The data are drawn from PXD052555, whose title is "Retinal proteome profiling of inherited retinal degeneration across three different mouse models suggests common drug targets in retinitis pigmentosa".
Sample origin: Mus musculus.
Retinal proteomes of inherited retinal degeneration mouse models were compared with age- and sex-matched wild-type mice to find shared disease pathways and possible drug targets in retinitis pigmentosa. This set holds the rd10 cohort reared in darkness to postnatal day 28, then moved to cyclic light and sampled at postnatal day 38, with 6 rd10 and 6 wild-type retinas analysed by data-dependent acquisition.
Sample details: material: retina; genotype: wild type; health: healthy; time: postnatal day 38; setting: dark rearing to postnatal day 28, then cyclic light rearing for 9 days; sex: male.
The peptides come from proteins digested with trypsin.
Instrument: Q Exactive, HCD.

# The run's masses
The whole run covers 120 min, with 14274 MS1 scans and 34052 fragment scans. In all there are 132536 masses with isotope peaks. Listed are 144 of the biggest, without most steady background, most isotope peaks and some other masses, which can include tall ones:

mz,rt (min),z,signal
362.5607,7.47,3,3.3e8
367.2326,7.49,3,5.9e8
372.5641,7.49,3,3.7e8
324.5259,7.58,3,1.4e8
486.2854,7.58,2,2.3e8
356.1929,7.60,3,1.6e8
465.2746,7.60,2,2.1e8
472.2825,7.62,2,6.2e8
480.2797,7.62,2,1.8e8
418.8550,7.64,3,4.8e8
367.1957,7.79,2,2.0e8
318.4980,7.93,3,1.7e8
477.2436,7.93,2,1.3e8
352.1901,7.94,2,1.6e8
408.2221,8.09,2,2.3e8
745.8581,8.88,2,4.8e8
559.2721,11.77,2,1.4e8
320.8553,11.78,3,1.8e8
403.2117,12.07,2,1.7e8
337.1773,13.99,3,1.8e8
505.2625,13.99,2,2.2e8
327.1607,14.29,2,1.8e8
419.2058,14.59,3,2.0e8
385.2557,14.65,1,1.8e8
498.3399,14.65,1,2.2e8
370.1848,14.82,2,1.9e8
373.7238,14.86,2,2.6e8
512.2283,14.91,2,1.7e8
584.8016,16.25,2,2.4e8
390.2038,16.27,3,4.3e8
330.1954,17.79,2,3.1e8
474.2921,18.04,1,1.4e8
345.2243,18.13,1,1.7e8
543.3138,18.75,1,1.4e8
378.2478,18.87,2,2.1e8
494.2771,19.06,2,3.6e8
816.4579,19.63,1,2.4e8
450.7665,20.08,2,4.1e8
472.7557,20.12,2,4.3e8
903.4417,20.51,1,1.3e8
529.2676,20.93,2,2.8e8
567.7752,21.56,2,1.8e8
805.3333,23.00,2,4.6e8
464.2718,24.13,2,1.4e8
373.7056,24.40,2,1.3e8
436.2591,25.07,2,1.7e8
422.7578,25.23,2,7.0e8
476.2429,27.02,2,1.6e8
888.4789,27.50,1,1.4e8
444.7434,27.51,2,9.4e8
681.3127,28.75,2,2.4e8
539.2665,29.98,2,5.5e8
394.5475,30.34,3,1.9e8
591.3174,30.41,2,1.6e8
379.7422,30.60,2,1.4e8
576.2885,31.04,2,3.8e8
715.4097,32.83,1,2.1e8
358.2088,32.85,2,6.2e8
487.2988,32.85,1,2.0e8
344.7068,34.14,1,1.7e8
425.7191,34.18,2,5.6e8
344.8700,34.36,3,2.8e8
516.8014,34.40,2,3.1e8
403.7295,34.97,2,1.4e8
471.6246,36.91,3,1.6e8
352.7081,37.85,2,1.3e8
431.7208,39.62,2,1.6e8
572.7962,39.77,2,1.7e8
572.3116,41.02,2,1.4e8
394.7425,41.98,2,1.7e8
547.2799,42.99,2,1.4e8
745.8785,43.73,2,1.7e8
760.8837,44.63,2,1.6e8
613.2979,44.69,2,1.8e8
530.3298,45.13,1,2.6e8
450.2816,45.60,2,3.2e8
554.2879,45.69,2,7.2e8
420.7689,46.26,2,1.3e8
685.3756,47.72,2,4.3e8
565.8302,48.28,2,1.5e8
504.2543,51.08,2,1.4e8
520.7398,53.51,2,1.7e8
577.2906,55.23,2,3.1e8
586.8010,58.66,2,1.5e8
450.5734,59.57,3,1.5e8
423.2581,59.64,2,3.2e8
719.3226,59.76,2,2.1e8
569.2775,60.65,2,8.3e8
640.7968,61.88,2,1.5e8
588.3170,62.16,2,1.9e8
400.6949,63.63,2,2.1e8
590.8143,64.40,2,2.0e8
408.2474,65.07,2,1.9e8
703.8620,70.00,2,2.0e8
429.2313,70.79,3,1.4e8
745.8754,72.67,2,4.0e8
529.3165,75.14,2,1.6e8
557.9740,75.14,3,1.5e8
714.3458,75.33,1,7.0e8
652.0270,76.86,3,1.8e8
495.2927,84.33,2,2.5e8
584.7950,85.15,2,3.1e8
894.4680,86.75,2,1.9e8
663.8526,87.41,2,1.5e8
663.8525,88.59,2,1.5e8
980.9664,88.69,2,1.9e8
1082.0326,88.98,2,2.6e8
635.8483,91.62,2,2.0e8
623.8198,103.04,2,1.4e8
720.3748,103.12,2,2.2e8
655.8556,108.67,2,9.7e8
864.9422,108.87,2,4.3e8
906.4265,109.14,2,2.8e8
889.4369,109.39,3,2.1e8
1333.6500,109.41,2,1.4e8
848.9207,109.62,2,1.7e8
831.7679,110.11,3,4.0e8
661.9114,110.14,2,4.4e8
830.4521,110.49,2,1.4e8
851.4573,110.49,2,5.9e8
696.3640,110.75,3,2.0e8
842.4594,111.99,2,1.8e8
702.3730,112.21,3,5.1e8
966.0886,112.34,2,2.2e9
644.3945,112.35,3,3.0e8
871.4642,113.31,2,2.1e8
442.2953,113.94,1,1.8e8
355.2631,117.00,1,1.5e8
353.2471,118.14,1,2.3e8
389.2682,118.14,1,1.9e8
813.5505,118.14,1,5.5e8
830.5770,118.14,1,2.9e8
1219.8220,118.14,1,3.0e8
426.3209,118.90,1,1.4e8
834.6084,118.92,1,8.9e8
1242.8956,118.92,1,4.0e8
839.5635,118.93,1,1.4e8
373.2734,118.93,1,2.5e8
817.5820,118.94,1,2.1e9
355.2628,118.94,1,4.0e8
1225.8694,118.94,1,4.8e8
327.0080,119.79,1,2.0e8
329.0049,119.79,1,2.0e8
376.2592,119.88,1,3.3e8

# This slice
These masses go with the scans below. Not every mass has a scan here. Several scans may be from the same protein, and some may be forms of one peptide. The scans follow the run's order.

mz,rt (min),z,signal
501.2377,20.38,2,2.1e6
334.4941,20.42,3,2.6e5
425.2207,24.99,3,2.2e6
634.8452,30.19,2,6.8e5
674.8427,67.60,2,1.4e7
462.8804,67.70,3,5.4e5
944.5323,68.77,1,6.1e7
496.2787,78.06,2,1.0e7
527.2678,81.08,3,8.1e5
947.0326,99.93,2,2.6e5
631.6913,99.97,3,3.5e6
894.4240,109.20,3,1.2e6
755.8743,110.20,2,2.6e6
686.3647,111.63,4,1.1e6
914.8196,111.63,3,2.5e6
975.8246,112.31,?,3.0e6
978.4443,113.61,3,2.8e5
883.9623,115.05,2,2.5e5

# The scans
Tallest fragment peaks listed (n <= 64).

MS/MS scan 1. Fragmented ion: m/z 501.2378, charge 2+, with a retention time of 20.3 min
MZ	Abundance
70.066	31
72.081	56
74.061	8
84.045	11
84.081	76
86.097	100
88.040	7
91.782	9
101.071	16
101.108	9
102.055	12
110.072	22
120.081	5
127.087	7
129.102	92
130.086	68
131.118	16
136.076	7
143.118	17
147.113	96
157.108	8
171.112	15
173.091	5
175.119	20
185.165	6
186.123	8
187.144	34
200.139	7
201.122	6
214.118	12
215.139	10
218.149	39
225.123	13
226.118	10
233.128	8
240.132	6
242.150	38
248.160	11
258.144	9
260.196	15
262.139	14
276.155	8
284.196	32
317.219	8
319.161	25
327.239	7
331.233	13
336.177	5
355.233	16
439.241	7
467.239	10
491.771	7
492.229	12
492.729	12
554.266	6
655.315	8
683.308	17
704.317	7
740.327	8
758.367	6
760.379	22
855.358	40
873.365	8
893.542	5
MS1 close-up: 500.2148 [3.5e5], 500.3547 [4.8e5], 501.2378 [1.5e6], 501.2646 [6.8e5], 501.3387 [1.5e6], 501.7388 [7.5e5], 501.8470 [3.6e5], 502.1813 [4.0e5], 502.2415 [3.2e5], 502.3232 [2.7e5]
Matches:
#1 RYFSEGDK (prob. 99%)
Protein: Inosine-5'-monophosphate dehydrogenase 1 (Impdh1, P50096)
Fragment matches:
147.113,y1
129.102,y1-H2O
84.081,K-NH3 immonium
130.086,y1-NH3
855.358,b7
319.161,y3
683.308,b5
262.139,y2
492.729,prec-NH3++
102.055,E immonium
492.229,prec-H2O++
84.045,E-H2O immonium
467.239,b3
101.108,K immonium
655.315,a5
740.327,b6
136.076,Y immonium
88.040,D immonium
439.241,a3
554.266,b4
120.081,F immonium

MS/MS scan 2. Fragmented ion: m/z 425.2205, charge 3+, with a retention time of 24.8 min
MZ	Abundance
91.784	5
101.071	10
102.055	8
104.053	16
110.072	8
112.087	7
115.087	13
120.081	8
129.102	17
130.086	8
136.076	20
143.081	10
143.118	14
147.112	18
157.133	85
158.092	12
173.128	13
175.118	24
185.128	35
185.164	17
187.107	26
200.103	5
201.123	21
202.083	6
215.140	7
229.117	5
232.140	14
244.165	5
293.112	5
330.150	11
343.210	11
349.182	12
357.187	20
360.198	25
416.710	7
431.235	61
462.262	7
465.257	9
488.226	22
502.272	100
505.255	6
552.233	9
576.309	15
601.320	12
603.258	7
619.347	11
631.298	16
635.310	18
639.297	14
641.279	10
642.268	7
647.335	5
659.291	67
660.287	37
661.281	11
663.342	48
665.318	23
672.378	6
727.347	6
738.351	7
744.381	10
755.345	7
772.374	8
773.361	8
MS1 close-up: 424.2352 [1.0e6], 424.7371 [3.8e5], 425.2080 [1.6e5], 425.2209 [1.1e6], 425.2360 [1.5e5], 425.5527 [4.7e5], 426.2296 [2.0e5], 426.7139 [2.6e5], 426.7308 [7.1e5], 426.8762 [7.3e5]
Matches:
#1 RAEMNGLAAQGR (prob. 99%)
Protein: Fructose-bisphosphate aldolase C (Aldoc, P05063)
Fragment matches:
502.272,y5
659.291,b6
431.235,y4
360.198,y3
175.118,y1
488.226,b4
357.187,b3
631.298,a6
104.053,M immonium
232.140,y2
158.092,y1-NH3
330.150,b6++
101.071,Q immonium
641.279,b6-H2O
744.381,a7
772.374,b7
102.055,E immonium
755.345,b7-NH3
112.087,R-NH3 immonium
642.268,b6-NH3
672.378,y7

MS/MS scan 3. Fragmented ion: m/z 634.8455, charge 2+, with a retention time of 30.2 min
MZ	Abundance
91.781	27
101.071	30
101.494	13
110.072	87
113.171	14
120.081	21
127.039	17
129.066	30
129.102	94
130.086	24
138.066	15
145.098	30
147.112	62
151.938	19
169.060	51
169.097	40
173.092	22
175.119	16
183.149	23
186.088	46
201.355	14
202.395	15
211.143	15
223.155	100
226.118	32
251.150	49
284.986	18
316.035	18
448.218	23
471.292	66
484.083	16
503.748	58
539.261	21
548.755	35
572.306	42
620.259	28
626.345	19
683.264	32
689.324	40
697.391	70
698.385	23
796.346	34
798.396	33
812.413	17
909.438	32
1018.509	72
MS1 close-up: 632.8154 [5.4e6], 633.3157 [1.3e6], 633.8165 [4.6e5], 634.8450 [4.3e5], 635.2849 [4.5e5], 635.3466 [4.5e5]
Matches:
#1 KGSALDPEPQVK (prob. 90%)
Protein: Heterochromatin protein 1-binding protein 3 (Hp1bp3, Q3TEA8)
Fragment matches:
129.102,y1-H2O
697.391,y6
471.292,y4
147.112,y1
503.748,b10-NH3++
572.306,b6
169.097,b2-NH3
798.396,b8
101.071,Q immonium
130.086,y1-NH3
812.413,y7

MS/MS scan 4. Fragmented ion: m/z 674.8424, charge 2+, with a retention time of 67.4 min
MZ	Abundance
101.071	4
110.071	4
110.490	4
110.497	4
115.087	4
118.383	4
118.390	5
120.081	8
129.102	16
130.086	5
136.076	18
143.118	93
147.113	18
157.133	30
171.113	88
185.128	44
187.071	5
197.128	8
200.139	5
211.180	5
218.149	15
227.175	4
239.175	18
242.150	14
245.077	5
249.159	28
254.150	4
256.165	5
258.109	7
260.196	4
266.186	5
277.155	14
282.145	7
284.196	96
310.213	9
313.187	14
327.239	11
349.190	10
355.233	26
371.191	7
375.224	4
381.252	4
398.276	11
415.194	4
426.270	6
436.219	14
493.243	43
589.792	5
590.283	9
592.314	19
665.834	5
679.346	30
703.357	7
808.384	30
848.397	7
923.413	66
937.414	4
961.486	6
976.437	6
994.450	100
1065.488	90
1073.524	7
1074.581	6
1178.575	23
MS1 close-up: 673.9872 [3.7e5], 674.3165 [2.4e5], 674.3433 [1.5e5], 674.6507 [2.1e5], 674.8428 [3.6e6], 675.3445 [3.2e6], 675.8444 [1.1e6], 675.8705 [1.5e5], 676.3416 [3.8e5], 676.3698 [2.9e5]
Matches:
#1 GILAADESVGSMAK (prob. 99%)
Protein: Fructose-bisphosphate aldolase C (Aldoc, P05063)
Fragment matches:
994.450,y10
284.196,b3
143.118,a2
1065.488,y11
171.113,b2
923.413,y9
185.128,int(LA)
493.243,y5
808.384,y8
679.346,y7
157.133,int(LA-CO)
355.233,b4
1178.575,y12
592.314,y6
147.113,y1
129.102,y1-H2O
218.149,y2
436.219,y4
398.276,a5
327.239,a4
349.190,y3
258.109,int(AAD)
371.191,int(LAAD)
426.270,b5
976.437,y10-H2O
187.071,int(AD)
200.139,y2-H2O
266.186,b3-H2O
245.077,int(DE)
130.086,y1-NH3
256.165,int(LAA)
589.792,y12++
665.834,prec-H2O++
227.175,int(IL)

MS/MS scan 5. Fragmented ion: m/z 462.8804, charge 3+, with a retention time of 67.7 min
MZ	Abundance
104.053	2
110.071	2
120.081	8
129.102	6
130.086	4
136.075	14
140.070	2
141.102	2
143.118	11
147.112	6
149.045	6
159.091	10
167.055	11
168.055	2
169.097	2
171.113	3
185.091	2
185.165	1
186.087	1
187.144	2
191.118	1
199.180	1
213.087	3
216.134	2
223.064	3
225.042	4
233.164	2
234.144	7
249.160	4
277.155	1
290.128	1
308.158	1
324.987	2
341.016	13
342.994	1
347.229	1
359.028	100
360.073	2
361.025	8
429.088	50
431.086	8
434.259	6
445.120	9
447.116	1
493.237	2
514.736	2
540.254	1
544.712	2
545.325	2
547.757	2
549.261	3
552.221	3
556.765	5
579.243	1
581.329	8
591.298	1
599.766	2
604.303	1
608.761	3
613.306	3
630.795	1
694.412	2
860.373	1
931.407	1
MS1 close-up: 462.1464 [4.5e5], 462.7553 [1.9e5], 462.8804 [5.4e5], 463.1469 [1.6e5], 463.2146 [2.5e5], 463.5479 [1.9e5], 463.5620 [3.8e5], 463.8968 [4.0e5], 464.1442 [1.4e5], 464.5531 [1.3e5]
Matches:
#1 GILAADESVGSMAK with a calcium ion in place of two protons (+37.947 Da); the site is not settled (prob. 40%)
Protein: Fructose-bisphosphate aldolase C (Aldoc, P05063), if the peptide is right
Fragment matches:
143.118,a2
147.112,y1
129.102,y1-H2O
130.086,y1-NH3
608.761,y12++
171.113,b2
552.221,y11++
104.053,M immonium
493.237,y5
579.243,b6

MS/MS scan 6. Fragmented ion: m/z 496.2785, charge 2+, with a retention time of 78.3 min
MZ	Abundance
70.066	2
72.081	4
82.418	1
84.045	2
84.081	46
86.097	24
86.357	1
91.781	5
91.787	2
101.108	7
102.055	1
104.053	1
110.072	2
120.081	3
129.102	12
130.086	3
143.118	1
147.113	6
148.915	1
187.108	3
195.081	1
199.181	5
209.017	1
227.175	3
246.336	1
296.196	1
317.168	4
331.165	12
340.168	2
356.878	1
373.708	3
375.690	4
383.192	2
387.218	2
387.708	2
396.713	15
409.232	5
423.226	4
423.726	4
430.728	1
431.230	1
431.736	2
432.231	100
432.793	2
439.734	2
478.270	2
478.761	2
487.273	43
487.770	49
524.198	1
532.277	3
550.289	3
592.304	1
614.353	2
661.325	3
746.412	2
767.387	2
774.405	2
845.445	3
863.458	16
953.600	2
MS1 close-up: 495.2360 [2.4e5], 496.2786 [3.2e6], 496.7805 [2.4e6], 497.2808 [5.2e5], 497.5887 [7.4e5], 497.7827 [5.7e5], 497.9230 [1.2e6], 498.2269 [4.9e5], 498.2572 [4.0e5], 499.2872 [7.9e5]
Matches: no confident match

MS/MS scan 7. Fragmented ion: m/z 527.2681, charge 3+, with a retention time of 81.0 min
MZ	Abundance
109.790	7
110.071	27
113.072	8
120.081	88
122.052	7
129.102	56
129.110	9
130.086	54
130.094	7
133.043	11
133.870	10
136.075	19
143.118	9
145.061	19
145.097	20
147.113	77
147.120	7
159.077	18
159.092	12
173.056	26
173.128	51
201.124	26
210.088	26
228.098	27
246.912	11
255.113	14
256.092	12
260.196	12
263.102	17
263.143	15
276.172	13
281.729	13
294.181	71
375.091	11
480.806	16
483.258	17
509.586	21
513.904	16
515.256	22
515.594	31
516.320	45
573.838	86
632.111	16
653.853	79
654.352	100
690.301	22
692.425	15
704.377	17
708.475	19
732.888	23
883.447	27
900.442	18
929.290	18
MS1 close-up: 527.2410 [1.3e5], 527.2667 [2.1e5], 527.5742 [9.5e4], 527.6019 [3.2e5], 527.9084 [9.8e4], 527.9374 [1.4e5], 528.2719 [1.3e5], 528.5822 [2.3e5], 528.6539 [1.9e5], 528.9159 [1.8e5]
Matches:
#1 DGTC(cam)DALRANVLFK (prob. 99%)
Protein: Rhodopsin kinase GRK1 (Grk1, Q9WVL4)
Fragment matches:
654.352,y11++ isotope
120.081,F immonium
573.838,y10++
653.853,y11++
147.113,y1
294.181,y2
129.102,y1-H2O
130.086,y1-NH3
516.320,y9++
173.056,b2
732.888,y13++
145.061,a2
159.077,int(GT)
704.377,y12++
480.806,y8++
276.172,y2-H2O
256.092,b3-H2O
133.043,C(cam) immonium

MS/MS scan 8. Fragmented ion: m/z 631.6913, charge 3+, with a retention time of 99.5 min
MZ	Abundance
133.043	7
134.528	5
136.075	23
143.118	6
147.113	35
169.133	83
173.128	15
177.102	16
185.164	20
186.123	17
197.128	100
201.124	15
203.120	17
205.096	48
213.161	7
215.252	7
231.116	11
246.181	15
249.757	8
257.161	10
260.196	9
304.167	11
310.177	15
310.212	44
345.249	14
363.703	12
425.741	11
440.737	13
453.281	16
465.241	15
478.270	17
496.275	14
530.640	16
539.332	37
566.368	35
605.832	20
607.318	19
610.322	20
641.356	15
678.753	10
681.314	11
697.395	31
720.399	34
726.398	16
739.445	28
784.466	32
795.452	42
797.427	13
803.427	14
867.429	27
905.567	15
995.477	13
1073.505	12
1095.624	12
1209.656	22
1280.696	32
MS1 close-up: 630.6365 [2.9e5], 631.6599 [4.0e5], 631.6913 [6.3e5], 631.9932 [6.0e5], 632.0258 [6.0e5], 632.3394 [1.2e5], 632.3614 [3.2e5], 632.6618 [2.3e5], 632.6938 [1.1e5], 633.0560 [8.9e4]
Matches:
#1 FGVPVIADGGIQTVGHVVK (prob. 99%)
Protein: Inosine-5'-monophosphate dehydrogenase 1 (Impdh1, P50096)
Fragment matches:
205.096,b2
310.212,int(PVI)
795.452,y16++
539.332,y5
147.113,y1
1280.696,y13
697.395,y14++
739.445,y7
1209.656,y12
530.640,y16+++
177.102,a2
246.181,y2
173.128,y3++
345.249,y3
496.275,int(PVIAD)
304.167,b3
425.741,y8-NH3++
Another precursor seems to contribute: AGKPVIC(cam)ATQM(ox)LESMIK, 3+, precursor 631.66. Ions: b3 257.161, y2 260.196, b5 453.281, y4 478.270, b6 566.368, y6 720.399, b7 726.398, y7 867.429

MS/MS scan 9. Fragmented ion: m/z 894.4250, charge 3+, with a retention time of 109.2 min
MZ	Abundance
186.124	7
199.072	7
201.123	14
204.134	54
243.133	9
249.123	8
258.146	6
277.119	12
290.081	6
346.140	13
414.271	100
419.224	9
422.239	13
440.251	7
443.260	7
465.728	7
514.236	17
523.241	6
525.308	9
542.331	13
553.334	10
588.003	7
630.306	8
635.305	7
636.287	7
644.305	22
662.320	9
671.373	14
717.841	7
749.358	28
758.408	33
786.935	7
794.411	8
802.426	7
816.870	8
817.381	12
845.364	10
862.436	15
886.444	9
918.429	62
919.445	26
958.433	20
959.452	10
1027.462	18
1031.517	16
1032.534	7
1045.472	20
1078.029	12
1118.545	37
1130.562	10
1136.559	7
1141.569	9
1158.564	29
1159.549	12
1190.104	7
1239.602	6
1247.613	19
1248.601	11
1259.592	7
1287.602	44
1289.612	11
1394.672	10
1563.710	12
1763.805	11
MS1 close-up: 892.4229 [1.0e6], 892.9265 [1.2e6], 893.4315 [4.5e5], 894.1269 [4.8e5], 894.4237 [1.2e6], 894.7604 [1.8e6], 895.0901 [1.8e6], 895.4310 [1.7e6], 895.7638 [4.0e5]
Matches:
#1 C(cam)EGLRDNLSLEFESLC(cam)SEQPIGK (prob. 99%)
Protein: Rhodopsin kinase GRK1 (Grk1, Q9WVL4)
Fragment matches:
414.271,y4
918.429,y8
204.134,y2
1287.602,b11
1118.545,y10
758.408,y7
1158.564,b10
644.305,b11++
958.433,b8
1045.472,b9
1247.613,y11
1027.462,b9-H2O
514.236,b9-H2O++
1031.517,y9
671.373,y6
201.123,int(LS)
542.331,y5
277.119,int(EF)
1159.549,y20-NH3++
1563.710,b13
1763.805,b15
1130.562,a10
845.364,b7
1394.672,y12
525.308,y5-NH3
243.133,int(LE)
816.870,b14-H2O++
249.123,int(EF-CO)
717.841,b12++
635.305,b11-H2O++
186.124,y2-H2O
290.081,b2
523.241,b9++

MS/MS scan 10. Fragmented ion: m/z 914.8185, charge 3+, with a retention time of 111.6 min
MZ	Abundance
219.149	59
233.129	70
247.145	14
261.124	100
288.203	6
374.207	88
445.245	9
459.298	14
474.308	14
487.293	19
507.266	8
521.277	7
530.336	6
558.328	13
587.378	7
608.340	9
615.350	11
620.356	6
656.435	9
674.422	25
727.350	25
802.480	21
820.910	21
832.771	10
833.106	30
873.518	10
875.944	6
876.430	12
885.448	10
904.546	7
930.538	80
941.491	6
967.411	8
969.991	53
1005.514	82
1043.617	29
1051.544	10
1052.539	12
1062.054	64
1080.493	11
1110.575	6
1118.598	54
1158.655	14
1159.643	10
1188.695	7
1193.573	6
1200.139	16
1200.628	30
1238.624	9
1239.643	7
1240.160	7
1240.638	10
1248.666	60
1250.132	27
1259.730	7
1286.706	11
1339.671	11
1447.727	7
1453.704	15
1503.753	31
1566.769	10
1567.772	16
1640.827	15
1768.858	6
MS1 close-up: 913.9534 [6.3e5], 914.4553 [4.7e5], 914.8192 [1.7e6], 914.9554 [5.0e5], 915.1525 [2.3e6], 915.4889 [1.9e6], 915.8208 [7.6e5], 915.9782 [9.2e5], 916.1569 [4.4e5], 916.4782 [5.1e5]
Matches:
#1 FVPYLIAGIQHGC(cam)QDIGAQSLSVLR (prob. 99%)
Protein: Inosine-5'-monophosphate dehydrogenase 1 (Impdh1, P50096)
Fragment matches:
261.124,int(PY)
374.207,int(PYL)
1005.514,y19++
930.538,y9
233.129,int(PY-CO)
1062.054,y20++
1248.666,y23++
219.149,a2
1118.598,y21++
969.991,y18++
1503.753,y14
1043.617,y10
674.422,y6
802.480,y7
820.910,y15++
487.293,int(PYLI)
1200.139,y22++
1567.772,b14-NH3
1640.827,y15
1158.655,y11
474.308,y4
247.145,b2
558.328,int(PYLIA)
876.430,y16-NH3++
615.350,int(PYLIAG)
1286.706,y12
1566.769,b14-H2O
873.518,y8
832.771,y23+++
507.266,b4
1239.643,y23-H2O++
587.378,y5
1240.160,y23-NH3++
620.356,b5
288.203,y2
1768.858,y16
875.944,y16-H2O++
941.491,y17++

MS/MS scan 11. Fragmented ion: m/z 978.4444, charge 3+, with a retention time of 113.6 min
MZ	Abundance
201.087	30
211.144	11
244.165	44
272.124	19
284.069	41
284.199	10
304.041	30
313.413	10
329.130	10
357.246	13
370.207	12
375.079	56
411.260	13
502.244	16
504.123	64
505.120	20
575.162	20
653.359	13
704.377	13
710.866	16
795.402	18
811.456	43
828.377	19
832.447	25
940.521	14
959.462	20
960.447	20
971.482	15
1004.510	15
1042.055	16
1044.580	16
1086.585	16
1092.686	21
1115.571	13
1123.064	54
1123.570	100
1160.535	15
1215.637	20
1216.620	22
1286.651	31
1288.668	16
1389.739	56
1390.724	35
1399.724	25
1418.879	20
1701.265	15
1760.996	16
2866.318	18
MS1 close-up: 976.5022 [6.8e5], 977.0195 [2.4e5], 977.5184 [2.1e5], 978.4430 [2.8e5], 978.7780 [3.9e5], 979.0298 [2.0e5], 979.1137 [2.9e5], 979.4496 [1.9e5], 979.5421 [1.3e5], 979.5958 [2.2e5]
Matches:
#1 C(pyrocam)C(cam)AEANPPAC(cam)YGTVLAEFQPLVEEPK (prob. 40%)
Protein: Albumin (Alb, P07724), if the peptide is right
Fragment matches:
1123.570,y20++ isotope
504.123,b4
375.079,b3
1123.064,y20++
244.165,y2
811.456,y7
1286.651,y11
304.041,b2
1399.724,y12
575.162,b5
1215.637,y10
272.124,int(AEA)
502.244,y4
1086.585,y9
329.130,int(PAC(cam))
284.199,int(VLA)

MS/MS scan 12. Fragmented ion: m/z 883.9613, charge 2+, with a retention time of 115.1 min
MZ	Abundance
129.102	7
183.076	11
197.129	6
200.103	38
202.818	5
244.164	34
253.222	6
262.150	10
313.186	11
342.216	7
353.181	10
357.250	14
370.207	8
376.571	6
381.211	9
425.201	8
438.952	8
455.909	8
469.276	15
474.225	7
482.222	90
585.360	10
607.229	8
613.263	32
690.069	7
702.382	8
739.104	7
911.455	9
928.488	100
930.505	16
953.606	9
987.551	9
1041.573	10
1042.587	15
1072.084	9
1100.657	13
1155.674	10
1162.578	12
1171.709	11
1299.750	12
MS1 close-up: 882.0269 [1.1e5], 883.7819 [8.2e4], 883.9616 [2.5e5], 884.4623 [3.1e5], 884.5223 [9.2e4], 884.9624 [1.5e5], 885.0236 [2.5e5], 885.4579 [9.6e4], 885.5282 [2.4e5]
Matches:
#1 (pyro)-QLEAGMLIPPFIPDSR (prob. 90%)
Protein: Rhodopsin kinase GRK1 (Grk1, Q9WVL4)
Fragment matches:
928.488,y8
482.222,b5
613.263,b6
262.150,y2
1041.573,y9
911.455,y8-NH3
425.201,b4
474.225,y4
197.129,a2

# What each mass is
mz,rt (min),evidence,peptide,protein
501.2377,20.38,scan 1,RYFSEGDK,Impdh1
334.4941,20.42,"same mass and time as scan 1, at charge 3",RYFSEGDK,Impdh1
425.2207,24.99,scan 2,RAEMNGLAAQGR,Aldoc
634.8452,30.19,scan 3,KGSALDPEPQVK,Hp1bp3
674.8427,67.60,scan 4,GILAADESVGSMAK,Aldoc
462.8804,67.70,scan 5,GILAADESVGSMAK with a calcium ion in place of two protons (+37.947 Da) (unlocalised) (only a guess),"Aldoc, if the peptide is right"
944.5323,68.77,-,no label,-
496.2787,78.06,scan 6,no label,-
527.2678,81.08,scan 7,DGTC(cam)DALRANVLFK,Grk1
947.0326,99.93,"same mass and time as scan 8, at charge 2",FGVPVIADGGIQTVGHVVK,Impdh1
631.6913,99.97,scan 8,FGVPVIADGGIQTVGHVVK,Impdh1
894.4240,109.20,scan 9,C(cam)EGLRDNLSLEFESLC(cam)SEQPIGK,Grk1
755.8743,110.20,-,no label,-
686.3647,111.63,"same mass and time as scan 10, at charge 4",FVPYLIAGIQHGC(cam)QDIGAQSLSVLR,Impdh1
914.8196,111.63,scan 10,FVPYLIAGIQHGC(cam)QDIGAQSLSVLR,Impdh1
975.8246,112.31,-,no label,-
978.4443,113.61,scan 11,C(pyrocam)C(cam)AEANPPAC(cam)YGTVLAEFQPLVEEPK (only a guess),"Alb, if the peptide is right"
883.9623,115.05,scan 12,(pyro)-QLEAGMLIPPFIPDSR,Grk1

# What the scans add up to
- Scans 1, 8 and 10: 3 peptides of Inosine-5'-monophosphate dehydrogenase 1 (Impdh1, P50096). These scans cover residues 357-375, 429-436 and 456-480 of its 514 residues.
- Scans 2 and 4: 2 peptides of Fructose-bisphosphate aldolase C (Aldoc, P05063). These scans cover residues 29-42 and 331-342 of its 363 residues. Scan 5 may belong here too.
- Scans 7, 9 and 12: 3 peptides of Rhodopsin kinase GRK1 (Grk1, Q9WVL4). These scans cover residues 47-69, 443-456 and 462-477 of its 564 residues.